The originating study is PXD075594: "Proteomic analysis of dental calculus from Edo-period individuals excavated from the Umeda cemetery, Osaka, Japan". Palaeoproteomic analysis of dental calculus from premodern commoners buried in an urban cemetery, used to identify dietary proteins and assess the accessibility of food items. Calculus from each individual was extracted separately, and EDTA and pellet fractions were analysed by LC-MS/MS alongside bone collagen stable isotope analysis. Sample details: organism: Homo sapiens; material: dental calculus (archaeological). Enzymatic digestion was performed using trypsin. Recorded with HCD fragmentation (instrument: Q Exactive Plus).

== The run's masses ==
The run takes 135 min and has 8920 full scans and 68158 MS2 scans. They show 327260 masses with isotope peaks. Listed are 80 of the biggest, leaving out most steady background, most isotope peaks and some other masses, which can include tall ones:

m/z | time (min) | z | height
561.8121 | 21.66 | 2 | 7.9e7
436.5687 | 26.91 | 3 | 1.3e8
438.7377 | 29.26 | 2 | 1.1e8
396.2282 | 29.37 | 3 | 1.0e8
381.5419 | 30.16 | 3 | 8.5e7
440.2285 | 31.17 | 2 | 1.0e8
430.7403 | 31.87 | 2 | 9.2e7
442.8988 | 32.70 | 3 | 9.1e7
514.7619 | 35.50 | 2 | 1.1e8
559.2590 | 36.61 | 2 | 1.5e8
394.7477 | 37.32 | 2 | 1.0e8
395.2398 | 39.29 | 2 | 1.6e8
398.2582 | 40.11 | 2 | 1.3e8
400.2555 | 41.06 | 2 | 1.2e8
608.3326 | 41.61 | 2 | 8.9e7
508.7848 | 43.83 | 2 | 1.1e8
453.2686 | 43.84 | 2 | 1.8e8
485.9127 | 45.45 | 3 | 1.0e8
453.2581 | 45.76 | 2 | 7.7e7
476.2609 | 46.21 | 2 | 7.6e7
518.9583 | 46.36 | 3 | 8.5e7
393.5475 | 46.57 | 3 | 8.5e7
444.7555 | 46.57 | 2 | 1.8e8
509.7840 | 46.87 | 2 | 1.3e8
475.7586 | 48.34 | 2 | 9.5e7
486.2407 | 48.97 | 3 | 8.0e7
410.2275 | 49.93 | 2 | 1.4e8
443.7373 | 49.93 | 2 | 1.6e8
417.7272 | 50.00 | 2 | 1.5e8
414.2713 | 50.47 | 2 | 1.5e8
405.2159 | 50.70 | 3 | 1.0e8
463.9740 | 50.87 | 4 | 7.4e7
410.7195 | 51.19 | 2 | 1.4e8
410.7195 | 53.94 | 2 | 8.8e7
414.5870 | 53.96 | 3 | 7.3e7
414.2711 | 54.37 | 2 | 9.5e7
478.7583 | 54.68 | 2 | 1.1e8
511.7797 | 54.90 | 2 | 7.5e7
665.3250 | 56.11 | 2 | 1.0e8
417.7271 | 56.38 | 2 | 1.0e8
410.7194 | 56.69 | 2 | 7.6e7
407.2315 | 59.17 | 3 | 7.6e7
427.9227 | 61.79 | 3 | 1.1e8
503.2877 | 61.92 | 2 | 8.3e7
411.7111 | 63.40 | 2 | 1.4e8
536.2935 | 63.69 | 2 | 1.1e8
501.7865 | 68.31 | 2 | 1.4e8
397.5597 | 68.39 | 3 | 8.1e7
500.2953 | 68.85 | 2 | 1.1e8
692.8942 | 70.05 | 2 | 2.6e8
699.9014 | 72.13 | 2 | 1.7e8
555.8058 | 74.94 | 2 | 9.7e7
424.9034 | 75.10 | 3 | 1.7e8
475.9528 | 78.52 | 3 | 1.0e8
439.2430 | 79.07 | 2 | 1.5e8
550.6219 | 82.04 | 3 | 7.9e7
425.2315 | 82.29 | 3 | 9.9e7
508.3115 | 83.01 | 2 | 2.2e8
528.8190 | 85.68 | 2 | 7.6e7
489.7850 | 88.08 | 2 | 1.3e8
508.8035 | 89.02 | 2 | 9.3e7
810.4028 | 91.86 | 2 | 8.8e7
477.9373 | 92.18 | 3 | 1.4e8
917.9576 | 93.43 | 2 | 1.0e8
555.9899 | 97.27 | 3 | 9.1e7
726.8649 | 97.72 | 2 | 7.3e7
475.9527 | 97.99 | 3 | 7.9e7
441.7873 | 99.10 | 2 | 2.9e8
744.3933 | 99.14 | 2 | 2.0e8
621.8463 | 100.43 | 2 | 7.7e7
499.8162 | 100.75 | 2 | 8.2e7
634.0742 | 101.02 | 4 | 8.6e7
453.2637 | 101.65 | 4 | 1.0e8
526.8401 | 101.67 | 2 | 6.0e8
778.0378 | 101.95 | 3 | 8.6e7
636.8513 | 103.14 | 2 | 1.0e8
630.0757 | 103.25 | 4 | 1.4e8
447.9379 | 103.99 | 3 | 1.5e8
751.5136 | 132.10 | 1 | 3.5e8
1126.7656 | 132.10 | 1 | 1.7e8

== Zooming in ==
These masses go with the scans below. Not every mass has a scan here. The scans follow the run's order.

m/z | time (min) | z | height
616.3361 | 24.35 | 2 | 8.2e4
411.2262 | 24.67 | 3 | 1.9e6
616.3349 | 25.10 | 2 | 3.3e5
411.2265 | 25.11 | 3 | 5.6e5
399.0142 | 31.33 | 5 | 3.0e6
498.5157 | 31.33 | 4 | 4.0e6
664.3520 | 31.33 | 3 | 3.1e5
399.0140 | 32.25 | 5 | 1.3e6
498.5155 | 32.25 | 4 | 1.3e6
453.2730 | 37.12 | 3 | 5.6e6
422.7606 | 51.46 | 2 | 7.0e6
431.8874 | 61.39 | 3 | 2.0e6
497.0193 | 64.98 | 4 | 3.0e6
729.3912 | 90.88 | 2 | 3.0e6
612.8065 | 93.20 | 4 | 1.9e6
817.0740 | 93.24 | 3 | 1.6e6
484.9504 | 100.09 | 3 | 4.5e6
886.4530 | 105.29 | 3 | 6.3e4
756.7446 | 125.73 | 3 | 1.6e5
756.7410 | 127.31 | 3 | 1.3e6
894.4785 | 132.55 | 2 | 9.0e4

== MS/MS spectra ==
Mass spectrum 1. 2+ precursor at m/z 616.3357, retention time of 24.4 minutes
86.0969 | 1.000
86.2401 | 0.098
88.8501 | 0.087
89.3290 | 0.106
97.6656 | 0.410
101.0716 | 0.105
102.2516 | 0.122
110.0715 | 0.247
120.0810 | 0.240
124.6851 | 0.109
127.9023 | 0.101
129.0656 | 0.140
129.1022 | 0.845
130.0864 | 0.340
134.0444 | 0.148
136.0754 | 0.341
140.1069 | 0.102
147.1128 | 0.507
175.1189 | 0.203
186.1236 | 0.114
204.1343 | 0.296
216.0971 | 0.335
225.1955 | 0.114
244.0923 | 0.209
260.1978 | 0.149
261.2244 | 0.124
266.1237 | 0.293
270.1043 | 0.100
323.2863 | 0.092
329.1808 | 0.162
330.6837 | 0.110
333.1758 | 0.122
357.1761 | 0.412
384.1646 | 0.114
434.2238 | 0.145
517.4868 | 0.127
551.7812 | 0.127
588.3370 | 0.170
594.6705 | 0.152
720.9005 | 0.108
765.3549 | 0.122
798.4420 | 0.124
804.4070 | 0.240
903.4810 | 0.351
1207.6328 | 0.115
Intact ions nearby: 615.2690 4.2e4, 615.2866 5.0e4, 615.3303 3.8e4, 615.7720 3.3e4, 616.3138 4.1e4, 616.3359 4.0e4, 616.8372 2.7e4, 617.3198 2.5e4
Annotation:
y1	147.11
y2	204.13
y3	333.18
y4	434.22
y7	804.41
y8	903.48
b3	216.10
b4	329.18
b8	798.44
y1-H2O	129.10
y1-NH3	130.09
y2-H2O	186.12
immonium L/I	86.10
Rank 1: SGAIVVRDTEGK
ID confidence: almost certain, 99%

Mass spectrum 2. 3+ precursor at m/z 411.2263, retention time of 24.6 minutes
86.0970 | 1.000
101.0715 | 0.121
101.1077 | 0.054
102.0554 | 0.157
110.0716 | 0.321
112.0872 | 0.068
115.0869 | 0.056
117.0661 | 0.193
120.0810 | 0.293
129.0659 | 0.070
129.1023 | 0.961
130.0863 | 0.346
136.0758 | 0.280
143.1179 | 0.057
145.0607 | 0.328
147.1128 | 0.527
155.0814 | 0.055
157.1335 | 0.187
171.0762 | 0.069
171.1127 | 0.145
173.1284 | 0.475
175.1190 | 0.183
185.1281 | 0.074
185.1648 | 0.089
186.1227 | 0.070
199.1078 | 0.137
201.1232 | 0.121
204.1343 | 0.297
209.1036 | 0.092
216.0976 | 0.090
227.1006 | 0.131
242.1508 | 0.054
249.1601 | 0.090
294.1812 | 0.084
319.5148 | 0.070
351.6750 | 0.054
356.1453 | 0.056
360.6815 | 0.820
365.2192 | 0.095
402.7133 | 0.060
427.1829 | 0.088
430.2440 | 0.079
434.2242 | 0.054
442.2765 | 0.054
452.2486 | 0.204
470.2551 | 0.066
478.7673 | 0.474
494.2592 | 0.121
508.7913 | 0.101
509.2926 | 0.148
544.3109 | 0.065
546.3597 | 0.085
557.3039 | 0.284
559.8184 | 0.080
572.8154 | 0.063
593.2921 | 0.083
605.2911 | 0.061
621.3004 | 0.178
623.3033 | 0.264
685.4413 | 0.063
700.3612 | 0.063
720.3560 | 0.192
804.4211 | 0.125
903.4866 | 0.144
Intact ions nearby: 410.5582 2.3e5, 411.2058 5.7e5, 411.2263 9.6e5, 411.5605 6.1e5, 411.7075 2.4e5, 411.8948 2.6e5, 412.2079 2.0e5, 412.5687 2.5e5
The same neutral mass as scan 1, at another charge and at about the same time. The peaks in common include scan 1's b3, y1, y2, y4, y7 and y8.
Annotation:
y1	147.11
y2	204.13
y4	434.22
y7	804.42
y7^2+	402.71
y8	903.49
y8^2+	452.25
y9^2+	508.79
y10^2+	544.31
y11^2+	572.82
b2	145.06
b3	216.10
y1-H2O	129.10
y1-NH3	130.09
y2-H2O	186.12
y4-NH3^2+	209.10
a2	117.07
GAI internal	242.15
immonium L/I	86.10
immonium K	101.11
immonium E	102.06
immonium R-NH3	112.09
Rank 1: SGAIVVRDTEGK
ID confidence: almost certain, 99%

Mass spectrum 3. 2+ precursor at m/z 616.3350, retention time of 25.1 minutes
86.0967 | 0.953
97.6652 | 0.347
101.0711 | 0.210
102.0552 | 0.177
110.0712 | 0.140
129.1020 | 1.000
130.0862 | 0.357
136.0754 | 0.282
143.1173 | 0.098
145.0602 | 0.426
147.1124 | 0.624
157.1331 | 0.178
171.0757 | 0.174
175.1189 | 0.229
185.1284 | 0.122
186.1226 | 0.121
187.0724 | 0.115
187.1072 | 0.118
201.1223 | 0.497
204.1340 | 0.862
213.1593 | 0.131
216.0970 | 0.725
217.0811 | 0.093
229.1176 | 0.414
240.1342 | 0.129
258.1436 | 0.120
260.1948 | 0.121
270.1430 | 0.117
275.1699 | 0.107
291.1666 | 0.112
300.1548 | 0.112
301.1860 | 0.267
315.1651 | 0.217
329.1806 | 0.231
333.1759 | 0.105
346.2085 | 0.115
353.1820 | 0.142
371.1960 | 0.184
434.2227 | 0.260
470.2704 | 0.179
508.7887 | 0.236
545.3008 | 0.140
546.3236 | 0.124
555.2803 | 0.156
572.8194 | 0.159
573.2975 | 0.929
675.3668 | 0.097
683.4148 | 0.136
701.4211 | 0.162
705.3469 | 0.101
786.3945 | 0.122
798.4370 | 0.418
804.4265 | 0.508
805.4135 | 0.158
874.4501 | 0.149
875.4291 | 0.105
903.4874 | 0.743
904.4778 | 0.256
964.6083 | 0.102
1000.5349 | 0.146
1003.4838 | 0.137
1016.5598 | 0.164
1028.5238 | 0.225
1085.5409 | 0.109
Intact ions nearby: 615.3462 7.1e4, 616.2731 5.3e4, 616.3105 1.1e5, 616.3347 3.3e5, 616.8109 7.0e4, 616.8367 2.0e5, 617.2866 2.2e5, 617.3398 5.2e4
Same precursor as scan 1. Recurring here: that scan's b3, b4, b8, y1, y2, y3, y4 and y8.
Annotation:
y1	147.11
y2	204.13
y3	333.18
y4	434.22
y6	705.35
y6^2+	353.18
y7	804.43
y8	903.49
y9	1016.56
y9^2+	508.79
y11^2+	572.82
b2	145.06
b3	216.10
b4	329.18
b7	683.41
b8	798.44
b10	1028.52
b11	1085.54
y1-H2O	129.10
y1-NH3	130.09
y2-H2O	186.12
y2-NH3	187.11
y3-H2O	315.17
a4	301.19
a10	1000.53
AI-CO internal	157.13
AI internal	185.13
EG internal	187.07
IV internal	213.16
DT internal	217.08
VVRD internal	470.27
immonium L/I	86.10
immonium E	102.06
Rank 1: SGAIVVRDTEGK
ID confidence: almost certain, 99%

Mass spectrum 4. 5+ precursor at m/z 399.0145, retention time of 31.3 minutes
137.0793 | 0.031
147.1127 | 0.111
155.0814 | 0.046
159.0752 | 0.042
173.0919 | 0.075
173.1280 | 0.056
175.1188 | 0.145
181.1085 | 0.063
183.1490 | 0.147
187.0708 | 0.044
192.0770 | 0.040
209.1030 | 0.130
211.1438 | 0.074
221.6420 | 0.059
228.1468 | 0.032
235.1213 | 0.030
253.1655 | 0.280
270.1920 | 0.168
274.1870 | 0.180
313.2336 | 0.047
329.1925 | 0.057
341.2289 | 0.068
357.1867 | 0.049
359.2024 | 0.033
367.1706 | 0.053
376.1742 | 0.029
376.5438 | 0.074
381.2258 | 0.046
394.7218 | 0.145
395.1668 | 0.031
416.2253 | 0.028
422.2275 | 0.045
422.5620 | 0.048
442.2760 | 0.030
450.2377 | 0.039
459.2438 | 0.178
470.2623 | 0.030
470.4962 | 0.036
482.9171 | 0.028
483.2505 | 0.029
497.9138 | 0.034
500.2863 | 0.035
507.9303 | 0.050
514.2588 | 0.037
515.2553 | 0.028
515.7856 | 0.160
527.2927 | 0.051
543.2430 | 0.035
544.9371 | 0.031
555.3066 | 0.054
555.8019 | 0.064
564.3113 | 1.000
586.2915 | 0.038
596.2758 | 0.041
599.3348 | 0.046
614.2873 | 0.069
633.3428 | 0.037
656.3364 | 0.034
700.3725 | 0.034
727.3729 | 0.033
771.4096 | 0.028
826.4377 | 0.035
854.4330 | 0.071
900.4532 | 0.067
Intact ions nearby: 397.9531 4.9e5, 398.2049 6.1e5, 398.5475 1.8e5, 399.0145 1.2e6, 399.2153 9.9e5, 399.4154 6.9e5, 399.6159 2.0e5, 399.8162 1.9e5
Annotation:
y1	175.12
y2	274.19
y6^2+	359.20
y7^2+	394.72
y8^2+	459.24
y9^2+	515.79
y10^2+	564.31
y10^3+	376.54
y11^3+	422.23
y14^3+	507.93
b2	270.19
b3	341.23
b5	527.29
b6	656.34
b7	727.37
y6-NH3	700.37
y7-NH3	771.41
y8-NH3	900.45
y8-H2O^2+	450.24
y10-H2O^2+	555.31
y10-NH3^2+	555.80
b2-NH3	253.17
a3	313.23
AT-H2O internal	155.08
TG internal	159.08
AT internal	173.09
AH-CO internal	181.11
PI-CO internal	183.15
EG internal	187.07
AH internal	209.10
PI internal	211.14
RA internal	228.15
RAE internal	357.19
GEAH internal	395.17
y11^3+ isotope	422.56
Rank 1: LRAEGEAHPIEATGREVR
ID confidence: almost certain, 99%

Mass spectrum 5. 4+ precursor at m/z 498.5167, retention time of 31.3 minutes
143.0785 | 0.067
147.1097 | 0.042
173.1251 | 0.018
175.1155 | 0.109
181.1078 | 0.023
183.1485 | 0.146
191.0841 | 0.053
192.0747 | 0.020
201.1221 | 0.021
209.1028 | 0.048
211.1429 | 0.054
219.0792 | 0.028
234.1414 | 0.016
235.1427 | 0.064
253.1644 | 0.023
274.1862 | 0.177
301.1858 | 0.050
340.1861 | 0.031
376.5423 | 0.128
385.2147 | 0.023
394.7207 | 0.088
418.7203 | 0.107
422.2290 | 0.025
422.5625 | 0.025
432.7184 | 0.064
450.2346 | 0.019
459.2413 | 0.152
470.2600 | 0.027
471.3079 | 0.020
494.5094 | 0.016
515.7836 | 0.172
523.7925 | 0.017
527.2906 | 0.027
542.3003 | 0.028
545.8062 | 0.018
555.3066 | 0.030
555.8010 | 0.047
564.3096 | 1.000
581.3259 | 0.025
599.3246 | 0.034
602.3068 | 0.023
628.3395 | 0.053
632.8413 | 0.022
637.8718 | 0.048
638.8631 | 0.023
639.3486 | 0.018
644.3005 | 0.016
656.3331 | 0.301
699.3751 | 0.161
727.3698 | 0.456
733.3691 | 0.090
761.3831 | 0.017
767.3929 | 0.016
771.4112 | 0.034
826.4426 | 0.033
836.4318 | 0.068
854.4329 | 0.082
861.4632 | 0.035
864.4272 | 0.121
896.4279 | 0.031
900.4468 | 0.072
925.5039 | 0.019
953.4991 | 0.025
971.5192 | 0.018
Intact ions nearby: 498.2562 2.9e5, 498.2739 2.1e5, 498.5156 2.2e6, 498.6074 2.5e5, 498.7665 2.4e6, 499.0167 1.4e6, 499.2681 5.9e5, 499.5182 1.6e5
Same neutral mass as scan 4, at another charge and at about the same time. Shared peaks include scan 4's y1, y2, y7^2+, y8^2+, y9^2+, y10^2+, y10^3+ and y11^3+.
Annotation:
y1	175.12
y2	274.19
y7^2+	394.72
y8^2+	459.24
y9^2+	515.78
y10^2+	564.31
y10^3+	376.54
y11^2+	632.84
y11^3+	422.23
y14^2+	761.38
b5	527.29
b6	656.33
b7	727.37
b8	864.43
b8^2+	432.72
b11^2+	602.31
y3-H2O	385.21
y4-NH3	542.30
y5-NH3	599.32
y7-NH3	771.41
y8-NH3	900.45
y8-H2O^2+	450.23
y10-H2O^2+	555.31
y10-NH3^2+	555.80
b2-NH3	253.16
a6	628.34
a7	699.38
a8	836.43
AH-CO internal	181.11
PI-CO internal	183.15
AH internal	209.10
PI internal	211.14
PIE internal	340.19
y11^3+ isotope	422.56
Rank 1: LRAEGEAHPIEATGREVR
ID confidence: almost certain, 99%

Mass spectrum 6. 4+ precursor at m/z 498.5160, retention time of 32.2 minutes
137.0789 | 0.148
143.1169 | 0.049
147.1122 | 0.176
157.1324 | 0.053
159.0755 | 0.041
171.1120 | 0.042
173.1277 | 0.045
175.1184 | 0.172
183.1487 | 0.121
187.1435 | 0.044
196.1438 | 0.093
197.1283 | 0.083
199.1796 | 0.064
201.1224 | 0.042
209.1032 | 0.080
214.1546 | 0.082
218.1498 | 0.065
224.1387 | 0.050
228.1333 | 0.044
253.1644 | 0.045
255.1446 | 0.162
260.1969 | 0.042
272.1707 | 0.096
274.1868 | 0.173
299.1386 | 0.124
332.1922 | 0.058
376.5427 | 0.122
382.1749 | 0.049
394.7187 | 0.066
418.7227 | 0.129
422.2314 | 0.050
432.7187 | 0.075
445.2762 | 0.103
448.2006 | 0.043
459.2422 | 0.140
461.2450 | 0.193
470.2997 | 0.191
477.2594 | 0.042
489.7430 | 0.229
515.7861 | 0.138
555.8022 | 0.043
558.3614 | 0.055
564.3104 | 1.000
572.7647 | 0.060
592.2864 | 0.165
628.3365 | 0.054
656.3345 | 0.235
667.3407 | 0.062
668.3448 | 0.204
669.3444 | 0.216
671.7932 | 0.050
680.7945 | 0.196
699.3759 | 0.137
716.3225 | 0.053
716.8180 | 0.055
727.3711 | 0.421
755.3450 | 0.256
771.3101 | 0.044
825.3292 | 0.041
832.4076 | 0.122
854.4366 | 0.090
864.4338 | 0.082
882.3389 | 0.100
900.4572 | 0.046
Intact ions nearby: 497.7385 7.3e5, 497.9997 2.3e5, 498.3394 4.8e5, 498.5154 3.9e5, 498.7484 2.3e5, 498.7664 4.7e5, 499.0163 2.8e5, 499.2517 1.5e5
Same neutral mass as scan 4, at another charge. The peaks in common include that scan's y1, y2, y7^2+, y8^2+, y9^2+, y10^2+, y10^3+ and y11^3+.
Annotation:
y1	175.12
y2	274.19
y7^2+	394.72
y8^2+	459.24
y9^2+	515.79
y10^2+	564.31
y10^3+	376.54
y11^3+	422.23
b6	656.33
b7	727.37
b8	864.43
b8^2+	432.72
y8-NH3	900.46
y10-NH3^2+	555.80
b2-NH3	253.16
b5-H2O^2+	255.14
a6	628.34
a7	699.38
TG internal	159.08
AH internal	209.10
Rank 1: LRAEGEAHPIEATGREVR
ID confidence: highly likely, 90%

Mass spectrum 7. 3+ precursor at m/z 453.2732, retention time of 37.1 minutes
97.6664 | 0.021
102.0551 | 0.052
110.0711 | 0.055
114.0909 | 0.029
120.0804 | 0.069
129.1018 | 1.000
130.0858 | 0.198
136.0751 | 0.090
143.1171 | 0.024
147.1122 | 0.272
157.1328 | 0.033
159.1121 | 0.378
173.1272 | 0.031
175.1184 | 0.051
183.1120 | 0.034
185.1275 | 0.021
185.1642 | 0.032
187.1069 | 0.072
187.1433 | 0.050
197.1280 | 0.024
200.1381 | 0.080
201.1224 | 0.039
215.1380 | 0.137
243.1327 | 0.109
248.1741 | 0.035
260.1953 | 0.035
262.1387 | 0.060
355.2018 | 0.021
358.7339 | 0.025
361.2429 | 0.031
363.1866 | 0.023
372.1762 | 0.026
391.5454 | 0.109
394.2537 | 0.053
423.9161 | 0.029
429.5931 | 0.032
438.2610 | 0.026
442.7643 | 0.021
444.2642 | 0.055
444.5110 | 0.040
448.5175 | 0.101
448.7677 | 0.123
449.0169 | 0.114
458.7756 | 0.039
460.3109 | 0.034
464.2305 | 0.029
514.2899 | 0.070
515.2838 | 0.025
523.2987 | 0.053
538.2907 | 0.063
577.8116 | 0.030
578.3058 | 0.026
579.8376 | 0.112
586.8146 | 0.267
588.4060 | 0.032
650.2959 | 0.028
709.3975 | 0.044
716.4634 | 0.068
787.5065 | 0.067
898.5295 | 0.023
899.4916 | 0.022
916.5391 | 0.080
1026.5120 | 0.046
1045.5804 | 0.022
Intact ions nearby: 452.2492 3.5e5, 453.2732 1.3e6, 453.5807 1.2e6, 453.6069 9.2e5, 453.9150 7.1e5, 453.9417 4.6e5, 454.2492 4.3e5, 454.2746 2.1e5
Annotation:
y1	147.11
y2	260.20
y3	361.24
y4	460.31
y5	588.41
y7	716.46
y7^2+	358.73
y8	787.51
y8^2+	394.25
y9	916.54
y9^2+	458.78
y10	1045.58
y10^2+	523.30
y11^2+	579.84
y12^3+	429.59
b2	200.14
y1-H2O	129.10
y1-NH3	130.09
y9-H2O	898.53
y10-H2O^2+	514.29
b2-NH3	183.11
LEE internal	372.18
immonium E	102.06
Rank 1: AKLEEAGAKVTLK
ID confidence: almost certain, 99%

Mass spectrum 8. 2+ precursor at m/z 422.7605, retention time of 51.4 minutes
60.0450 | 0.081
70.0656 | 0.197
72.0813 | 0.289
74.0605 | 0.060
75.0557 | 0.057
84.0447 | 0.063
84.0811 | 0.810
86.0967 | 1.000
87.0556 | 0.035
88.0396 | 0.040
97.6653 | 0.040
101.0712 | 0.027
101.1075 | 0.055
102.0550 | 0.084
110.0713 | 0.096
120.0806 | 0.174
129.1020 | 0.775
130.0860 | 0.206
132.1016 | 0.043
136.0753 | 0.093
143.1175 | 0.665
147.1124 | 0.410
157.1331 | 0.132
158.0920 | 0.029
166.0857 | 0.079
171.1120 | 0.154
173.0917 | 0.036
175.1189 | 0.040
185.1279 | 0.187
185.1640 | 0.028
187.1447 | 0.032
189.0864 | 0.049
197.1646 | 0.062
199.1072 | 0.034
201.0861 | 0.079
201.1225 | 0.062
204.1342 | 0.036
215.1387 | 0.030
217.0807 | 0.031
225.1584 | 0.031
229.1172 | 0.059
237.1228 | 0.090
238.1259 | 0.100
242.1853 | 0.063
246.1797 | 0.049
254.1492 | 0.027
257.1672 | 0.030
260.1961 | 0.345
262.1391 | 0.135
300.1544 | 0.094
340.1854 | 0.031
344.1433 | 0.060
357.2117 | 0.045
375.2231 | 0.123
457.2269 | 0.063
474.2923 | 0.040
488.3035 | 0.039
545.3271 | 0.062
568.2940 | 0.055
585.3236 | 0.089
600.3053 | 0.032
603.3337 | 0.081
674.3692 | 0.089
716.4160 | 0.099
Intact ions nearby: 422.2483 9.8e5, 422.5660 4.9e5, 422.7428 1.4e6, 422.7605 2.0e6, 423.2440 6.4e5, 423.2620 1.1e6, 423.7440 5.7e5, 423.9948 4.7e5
Annotation:
y1	147.11
y2	260.20
y3	375.22
y4	488.30
y5	603.33
y6	716.42
b2	242.19
b3	357.21
b5	585.32
y1-H2O	129.10
y1-NH3	130.09
b2-NH3	225.16
b3-NH3	340.19
b5-NH3	568.29
a1	101.11
DLN[Deamidated] internal	344.14
LDLN[Deamidated] internal	457.23
immonium K-NH3	84.08
immonium L/I	86.10
immonium D	88.04
Rank 1: KLDLN[Deamidated]LK
ID confidence: almost certain, 98%

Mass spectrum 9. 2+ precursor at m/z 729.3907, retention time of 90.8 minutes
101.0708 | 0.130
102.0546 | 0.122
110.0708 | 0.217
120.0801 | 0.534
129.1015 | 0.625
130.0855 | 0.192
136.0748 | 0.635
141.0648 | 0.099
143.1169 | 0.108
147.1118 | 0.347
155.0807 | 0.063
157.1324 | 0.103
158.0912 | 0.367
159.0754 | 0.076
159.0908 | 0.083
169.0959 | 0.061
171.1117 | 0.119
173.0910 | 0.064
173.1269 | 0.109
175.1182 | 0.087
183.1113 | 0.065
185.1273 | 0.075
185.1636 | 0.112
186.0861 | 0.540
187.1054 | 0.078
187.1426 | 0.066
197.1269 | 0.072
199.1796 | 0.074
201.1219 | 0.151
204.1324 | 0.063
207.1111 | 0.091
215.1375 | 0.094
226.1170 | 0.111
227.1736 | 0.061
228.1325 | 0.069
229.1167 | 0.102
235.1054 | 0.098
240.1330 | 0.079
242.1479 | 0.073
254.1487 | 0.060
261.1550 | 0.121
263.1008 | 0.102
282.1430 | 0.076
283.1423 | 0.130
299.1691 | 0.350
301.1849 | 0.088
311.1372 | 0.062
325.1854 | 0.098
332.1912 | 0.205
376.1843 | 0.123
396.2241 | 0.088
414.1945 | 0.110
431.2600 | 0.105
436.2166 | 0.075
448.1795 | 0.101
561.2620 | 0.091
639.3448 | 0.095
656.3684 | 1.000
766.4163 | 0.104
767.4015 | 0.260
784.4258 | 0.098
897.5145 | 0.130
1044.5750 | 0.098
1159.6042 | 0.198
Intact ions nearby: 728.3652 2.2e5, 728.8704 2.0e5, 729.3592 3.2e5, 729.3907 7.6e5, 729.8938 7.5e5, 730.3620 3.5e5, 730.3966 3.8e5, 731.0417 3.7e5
Annotation:
y1	147.11
y2	261.16
y3	332.19
y4	431.26
y7	656.37
y8	784.43
y9	897.51
y10	1044.58
y11	1159.60
b2	186.09
b3	299.17
b4	414.19
b5	561.26
y1-H2O	129.10
y1-NH3	130.09
y7-NH3	639.34
y8-NH3	767.40
b3-NH3	282.14
a2	158.09
AV-CO internal	143.12
PG internal	155.08
AI-CO internal	157.13
AV internal	171.11
AI internal	185.13
ID-CO internal	201.12
QP internal	226.12
GAV internal	228.13
ID internal	229.12
DF-CO internal	235.11
LQ internal	242.15
DF internal	263.10
PGAV internal	325.19
IDF internal	376.18
LQPG internal	396.22
immonium Q	101.07
immonium F	120.08
Rank 1: NAIDFLQPGAVANK
ID confidence: almost certain, 99%

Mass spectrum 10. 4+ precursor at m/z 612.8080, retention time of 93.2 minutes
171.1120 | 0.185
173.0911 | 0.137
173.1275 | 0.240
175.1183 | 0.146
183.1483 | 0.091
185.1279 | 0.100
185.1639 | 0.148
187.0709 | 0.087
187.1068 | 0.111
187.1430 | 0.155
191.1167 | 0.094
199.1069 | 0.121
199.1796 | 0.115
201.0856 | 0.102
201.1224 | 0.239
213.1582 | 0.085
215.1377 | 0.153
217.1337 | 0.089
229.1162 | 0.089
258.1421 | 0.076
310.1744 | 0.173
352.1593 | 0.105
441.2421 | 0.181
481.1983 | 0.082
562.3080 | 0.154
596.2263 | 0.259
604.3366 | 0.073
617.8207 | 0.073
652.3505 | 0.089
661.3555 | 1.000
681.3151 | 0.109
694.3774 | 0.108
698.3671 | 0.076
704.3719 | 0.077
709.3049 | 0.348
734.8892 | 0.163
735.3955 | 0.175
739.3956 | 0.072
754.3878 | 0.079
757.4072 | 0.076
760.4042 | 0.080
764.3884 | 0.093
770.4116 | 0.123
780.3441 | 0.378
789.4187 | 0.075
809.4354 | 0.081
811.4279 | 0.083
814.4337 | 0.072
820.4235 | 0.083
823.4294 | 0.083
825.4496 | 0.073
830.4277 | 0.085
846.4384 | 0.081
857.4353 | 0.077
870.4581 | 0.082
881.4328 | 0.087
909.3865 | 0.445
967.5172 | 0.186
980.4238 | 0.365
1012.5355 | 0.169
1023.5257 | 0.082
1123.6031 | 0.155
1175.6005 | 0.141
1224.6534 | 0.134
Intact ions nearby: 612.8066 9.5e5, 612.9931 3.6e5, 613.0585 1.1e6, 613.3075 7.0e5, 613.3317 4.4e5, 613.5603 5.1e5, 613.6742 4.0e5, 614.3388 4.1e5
Annotation:
y2	310.17
y6	809.44
y8	967.52
y10	1123.60
y10^2+	562.31
y11	1224.65
y12^2+	661.36
y12^3+	441.24
y13^2+	734.89
y14^2+	770.41
y16^2+	870.46
b3	352.16
b4	481.20
b5	596.23
b6	709.30
b7	780.34
b8	909.39
b9	980.42
y12-H2O^2+	652.35
a2	187.11
a6	681.32
PT-CO internal	171.11
AE-CO internal	173.09
LA internal	185.13
TL-CO internal	187.14
PT internal	199.11
AE internal	201.09
DL-CO internal	201.12
TL internal	215.14
DL internal	229.12
TGV internal	258.14
y13^2+ isotope	735.40
Rank 1: DVHEDLAEAFPTGVGTRETLYK
ID confidence: almost certain, 99%

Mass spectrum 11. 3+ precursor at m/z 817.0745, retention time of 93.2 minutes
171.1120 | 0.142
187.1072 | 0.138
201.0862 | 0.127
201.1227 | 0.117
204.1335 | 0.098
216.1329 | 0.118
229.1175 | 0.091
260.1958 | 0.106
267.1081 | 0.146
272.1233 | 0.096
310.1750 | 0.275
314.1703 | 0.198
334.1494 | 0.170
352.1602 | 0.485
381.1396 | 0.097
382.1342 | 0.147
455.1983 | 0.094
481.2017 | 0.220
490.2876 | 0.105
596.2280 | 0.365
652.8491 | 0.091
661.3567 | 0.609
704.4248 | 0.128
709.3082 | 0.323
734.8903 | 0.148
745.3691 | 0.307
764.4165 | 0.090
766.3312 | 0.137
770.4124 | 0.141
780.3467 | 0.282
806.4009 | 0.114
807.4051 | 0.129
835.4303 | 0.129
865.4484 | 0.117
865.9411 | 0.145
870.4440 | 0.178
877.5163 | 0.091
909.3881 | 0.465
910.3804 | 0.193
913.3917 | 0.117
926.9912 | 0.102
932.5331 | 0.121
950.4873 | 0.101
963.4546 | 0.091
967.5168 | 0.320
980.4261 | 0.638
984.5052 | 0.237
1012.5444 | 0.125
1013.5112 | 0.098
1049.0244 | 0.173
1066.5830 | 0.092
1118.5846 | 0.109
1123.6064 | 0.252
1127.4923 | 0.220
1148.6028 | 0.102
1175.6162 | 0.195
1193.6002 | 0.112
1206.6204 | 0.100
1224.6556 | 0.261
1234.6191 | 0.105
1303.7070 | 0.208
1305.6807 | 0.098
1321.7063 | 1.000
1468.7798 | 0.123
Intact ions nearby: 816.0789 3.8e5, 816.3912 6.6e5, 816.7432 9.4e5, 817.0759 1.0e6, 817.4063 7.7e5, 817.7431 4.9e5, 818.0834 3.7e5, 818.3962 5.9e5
Annotation:
y2	310.18
y8	967.52
y9	1066.58
y10	1123.61
y11	1224.66
y12	1321.71
y12^2+	661.36
y13	1468.78
y13^2+	734.89
y14^2+	770.41
y16^2+	870.44
y17^2+	926.99
y18^2+	984.51
y19^2+	1049.02
y20^3+	745.37
b3	352.16
b4	481.20
b5	596.23
b6	709.31
b7	780.35
b8	909.39
b8^2+	455.20
b9	980.43
b10	1127.49
y8-NH3	950.49
y12-H2O	1303.71
y12-NH3^2+	652.85
b3-H2O	334.15
a2	187.11
AE internal	201.09
DL-CO internal	201.12
DL internal	229.12
HE internal	267.11
AEA internal	272.12
LAE internal	314.17
HED internal	382.13
Rank 1: DVHEDLAEAFPTGVGTRETLYK with an M+1 precursor
ID confidence: almost certain, 99%

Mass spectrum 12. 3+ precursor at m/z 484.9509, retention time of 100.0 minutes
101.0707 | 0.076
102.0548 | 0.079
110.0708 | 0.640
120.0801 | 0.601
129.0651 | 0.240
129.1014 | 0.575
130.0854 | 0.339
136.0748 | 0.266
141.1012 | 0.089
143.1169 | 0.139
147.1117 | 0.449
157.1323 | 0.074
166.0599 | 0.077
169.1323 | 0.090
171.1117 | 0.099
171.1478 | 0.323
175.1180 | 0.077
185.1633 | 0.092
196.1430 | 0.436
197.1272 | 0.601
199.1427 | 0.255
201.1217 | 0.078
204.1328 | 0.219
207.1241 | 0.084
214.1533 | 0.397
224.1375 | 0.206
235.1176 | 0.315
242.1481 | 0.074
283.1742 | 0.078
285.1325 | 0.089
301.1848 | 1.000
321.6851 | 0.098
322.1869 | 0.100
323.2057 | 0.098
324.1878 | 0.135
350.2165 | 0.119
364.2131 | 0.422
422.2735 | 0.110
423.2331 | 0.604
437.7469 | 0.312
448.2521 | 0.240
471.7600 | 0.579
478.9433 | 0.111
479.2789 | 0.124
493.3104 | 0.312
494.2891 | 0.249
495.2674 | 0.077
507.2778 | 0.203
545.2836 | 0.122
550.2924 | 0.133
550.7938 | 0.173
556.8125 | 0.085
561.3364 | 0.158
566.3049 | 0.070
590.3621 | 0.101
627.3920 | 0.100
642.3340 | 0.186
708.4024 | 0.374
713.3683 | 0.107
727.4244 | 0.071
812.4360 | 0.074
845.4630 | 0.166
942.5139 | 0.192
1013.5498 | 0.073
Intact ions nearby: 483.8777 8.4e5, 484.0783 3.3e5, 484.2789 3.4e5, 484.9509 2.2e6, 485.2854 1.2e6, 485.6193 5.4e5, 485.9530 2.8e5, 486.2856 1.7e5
Annotation:
y1	147.11
y2	204.13
y3	301.18
y4	448.25
y5	561.34
y6	708.40
y7	845.46
y7^2+	423.23
y8	942.51
y8^2+	471.76
y9	1013.55
y9^2+	507.28
y10^2+	556.81
b2	242.15
y1-H2O	129.10
y1-NH3	130.09
y3-H2O	283.17
b2-H2O	224.14
b3-H2O	323.21
b3-NH3	324.19
b4-H2O	422.27
b5-H2O	493.31
b5-NH3	494.29
b6-H2O	590.36
b7-H2O	727.42
b7-H2O^2+	364.21
b8-H2O^2+	437.75
a1	101.07
a2	214.15
precursor-H2O^3+	478.94
VA-CO internal	143.12
VA internal	171.11
VV-CO internal	171.15
VV internal	199.14
PH-CO internal	207.12
PH internal	235.12
HF internal	285.13
PHFL internal	495.27
HFLF internal	545.28
PHFLF internal	642.33
immonium H	110.07
immonium F	120.08
precursor-H2O^3+ isotope	479.28
Rank 1: QIVVAPHFLFPGK
ID confidence: almost certain, 99%

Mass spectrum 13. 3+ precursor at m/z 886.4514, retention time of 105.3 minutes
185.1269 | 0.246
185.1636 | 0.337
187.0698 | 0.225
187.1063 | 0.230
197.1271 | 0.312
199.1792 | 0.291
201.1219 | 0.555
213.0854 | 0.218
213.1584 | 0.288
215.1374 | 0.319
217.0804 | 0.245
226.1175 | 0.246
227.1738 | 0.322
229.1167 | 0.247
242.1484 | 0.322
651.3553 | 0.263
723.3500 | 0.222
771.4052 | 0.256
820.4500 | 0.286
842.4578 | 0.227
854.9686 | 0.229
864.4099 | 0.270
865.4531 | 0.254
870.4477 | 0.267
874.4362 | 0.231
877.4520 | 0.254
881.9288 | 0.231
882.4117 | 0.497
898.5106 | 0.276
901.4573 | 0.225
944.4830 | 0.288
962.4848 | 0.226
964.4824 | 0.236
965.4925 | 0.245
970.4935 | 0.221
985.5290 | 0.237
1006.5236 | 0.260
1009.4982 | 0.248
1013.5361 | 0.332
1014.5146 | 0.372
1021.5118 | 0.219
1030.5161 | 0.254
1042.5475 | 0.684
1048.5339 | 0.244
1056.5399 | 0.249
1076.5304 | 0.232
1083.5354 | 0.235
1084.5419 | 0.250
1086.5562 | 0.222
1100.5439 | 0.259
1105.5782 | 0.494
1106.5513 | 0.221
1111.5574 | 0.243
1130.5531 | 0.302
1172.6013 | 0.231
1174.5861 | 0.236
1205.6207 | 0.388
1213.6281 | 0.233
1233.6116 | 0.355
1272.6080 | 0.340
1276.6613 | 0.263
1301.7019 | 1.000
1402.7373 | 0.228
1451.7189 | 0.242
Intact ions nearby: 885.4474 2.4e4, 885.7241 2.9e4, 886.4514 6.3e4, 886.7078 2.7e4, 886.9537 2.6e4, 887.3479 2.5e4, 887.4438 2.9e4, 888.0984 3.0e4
Annotation:
y9	898.51
y10	985.53
y11	1042.55
y12	1205.62
y13	1276.66
b6	771.41
b8	1013.54
b10	1233.61
b12	1451.72
Rank 1: KWIEDVLEYGFAYGSSGTALHGKK with an M+1 precursor
ID confidence: highly likely, 90%

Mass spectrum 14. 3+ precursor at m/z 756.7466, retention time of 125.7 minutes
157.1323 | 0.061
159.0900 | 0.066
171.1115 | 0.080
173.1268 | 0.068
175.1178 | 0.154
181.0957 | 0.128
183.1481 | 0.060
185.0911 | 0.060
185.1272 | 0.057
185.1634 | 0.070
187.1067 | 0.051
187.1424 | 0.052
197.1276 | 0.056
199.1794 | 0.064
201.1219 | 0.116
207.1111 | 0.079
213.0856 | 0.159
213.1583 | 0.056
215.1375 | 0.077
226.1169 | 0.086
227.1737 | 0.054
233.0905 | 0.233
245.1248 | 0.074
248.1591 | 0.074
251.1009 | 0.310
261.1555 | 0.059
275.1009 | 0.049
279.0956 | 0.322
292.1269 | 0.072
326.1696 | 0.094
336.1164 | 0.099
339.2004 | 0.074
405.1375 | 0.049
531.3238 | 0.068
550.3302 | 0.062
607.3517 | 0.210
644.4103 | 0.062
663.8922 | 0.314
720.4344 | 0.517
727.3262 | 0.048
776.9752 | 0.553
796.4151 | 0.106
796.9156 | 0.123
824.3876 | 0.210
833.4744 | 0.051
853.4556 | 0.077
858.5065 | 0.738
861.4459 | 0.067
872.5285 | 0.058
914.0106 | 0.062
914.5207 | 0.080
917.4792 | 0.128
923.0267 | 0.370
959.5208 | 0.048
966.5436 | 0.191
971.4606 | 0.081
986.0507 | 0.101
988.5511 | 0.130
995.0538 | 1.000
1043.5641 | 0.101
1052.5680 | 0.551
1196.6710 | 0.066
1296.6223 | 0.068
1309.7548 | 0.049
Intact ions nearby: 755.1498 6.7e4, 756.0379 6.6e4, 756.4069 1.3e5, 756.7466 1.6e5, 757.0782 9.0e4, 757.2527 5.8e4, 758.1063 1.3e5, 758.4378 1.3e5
Annotation:
y1	175.12
y5	531.32
y6	644.41
y10^2+	550.33
y11^2+	607.35
y12^2+	663.89
y13^2+	720.43
y14^2+	776.98
y15^2+	858.51
y16^2+	923.03
y17^2+	966.54
y18^2+	995.05
y19^2+	1052.57
b2	279.10
b3	336.12
y2-NH3	245.12
y11-NH3	1196.67
y12-NH3	1309.75
y16-NH3^2+	914.52
y18-H2O^2+	986.05
y19-H2O^2+	1043.56
b4-H2O	405.14
a2	251.10
LA-CO internal	157.13
AV internal	171.11
LA internal	185.13
VS internal	187.11
LL-CO internal	199.18
LL internal	227.17
Rank 1: YDGSEYLLLNARDILAVVSR with an M+1 precursor
ID confidence: highly likely, 90%

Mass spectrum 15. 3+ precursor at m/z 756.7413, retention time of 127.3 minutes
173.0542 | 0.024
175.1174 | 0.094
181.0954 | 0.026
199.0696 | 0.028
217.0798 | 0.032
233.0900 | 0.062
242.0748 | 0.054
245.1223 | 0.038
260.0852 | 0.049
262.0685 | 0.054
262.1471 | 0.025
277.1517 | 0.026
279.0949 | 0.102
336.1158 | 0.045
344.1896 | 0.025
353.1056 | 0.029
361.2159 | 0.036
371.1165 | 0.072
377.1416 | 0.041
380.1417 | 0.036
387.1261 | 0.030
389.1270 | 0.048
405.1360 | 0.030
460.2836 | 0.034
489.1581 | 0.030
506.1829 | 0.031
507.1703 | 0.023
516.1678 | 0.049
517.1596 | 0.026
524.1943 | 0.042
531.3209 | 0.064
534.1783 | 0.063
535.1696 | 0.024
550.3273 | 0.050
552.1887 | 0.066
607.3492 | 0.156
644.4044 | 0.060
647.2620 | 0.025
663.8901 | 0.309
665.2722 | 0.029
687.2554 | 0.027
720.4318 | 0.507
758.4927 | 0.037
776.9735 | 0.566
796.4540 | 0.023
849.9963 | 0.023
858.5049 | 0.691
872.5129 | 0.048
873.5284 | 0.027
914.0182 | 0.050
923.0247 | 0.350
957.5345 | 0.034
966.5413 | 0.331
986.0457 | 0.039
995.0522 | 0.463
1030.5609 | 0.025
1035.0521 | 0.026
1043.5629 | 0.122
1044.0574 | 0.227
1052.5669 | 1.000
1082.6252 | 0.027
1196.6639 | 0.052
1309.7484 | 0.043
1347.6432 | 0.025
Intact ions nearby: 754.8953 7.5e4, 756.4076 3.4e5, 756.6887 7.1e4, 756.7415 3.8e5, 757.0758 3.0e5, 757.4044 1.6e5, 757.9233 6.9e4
Annotation:
y1	175.12
y2	262.15
y3	361.22
y4	460.28
y5	531.32
y6	644.40
y8	872.51
y10^2+	550.33
y11^2+	607.35
y12^2+	663.89
y13^2+	720.43
y14^2+	776.97
y15^2+	858.50
y16^2+	923.02
y17^2+	966.54
y18^2+	995.05
y19^2+	1052.57
b2	279.09
b3	336.12
b5	552.19
y2-NH3	245.12
y3-NH3	344.19
y10-NH3	1082.63
y11-NH3	1196.66
y12-NH3	1309.75
y15-NH3^2+	850.00
y16-H2O^2+	914.02
y17-H2O^2+	957.53
y18-H2O^2+	986.05
y19-H2O^2+	1043.56
y19-NH3^2+	1044.06
b4-H2O	405.14
b5-H2O	534.18
a5	524.19
DG internal	173.05
SE-H2O internal	199.07
SE internal	217.08
DGS-H2O internal	242.07
DGS internal	260.09
YL internal	277.15
SEY internal	380.14
DGSE internal	389.13
Rank 1: YDGSEYLLLNARDILAVVSR with an M+1 precursor
ID confidence: almost certain, 99%

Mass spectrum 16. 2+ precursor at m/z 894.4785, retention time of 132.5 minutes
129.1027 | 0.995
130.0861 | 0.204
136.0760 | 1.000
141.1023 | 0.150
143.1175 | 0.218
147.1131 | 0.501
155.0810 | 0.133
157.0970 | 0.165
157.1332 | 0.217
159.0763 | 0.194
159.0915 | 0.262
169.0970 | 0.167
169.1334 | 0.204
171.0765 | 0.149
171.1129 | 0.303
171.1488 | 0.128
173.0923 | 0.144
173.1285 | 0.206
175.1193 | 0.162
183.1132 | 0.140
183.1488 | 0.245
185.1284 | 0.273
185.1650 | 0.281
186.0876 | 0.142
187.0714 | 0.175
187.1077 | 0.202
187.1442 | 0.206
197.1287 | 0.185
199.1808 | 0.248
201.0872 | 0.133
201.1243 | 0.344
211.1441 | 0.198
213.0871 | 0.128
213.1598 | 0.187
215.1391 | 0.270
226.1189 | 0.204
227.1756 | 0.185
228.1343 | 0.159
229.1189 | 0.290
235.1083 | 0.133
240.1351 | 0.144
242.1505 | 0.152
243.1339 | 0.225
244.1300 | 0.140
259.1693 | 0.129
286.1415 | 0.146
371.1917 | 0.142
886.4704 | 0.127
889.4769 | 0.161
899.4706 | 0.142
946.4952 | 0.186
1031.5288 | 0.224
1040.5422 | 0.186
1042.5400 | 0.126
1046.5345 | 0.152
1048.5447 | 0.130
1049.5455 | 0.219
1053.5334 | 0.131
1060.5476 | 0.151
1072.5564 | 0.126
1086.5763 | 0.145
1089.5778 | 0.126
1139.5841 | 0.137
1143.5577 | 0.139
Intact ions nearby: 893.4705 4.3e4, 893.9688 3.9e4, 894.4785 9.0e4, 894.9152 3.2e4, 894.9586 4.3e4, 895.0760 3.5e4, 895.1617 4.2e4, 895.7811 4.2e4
Annotation: no assignments
Rank 1: no peptide assigned

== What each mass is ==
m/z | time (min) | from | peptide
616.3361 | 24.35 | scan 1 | SGAIVVRDTEGK
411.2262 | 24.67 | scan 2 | SGAIVVRDTEGK
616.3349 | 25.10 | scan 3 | SGAIVVRDTEGK
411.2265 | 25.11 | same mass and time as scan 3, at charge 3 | SGAIVVRDTEGK
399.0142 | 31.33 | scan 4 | LRAEGEAHPIEATGREVR
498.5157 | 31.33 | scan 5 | LRAEGEAHPIEATGREVR
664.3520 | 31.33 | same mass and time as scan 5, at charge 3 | LRAEGEAHPIEATGREVR
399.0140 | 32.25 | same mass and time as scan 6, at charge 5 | LRAEGEAHPIEATGREVR
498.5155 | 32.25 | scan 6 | LRAEGEAHPIEATGREVR
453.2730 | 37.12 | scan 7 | AKLEEAGAKVTLK
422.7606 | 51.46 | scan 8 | KLDLN[Deamidated]LK
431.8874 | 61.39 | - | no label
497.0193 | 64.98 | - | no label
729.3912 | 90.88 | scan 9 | NAIDFLQPGAVANK
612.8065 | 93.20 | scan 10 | DVHEDLAEAFPTGVGTRETLYK
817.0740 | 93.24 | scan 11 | DVHEDLAEAFPTGVGTRETLYK with an M+1 precursor
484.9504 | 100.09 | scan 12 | QIVVAPHFLFPGK
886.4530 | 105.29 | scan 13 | KWIEDVLEYGFAYGSSGTALHGKK with an M+1 precursor
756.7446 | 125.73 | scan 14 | YDGSEYLLLNARDILAVVSR with an M+1 precursor
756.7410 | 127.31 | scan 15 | YDGSEYLLLNARDILAVVSR with an M+1 precursor
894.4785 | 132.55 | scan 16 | no label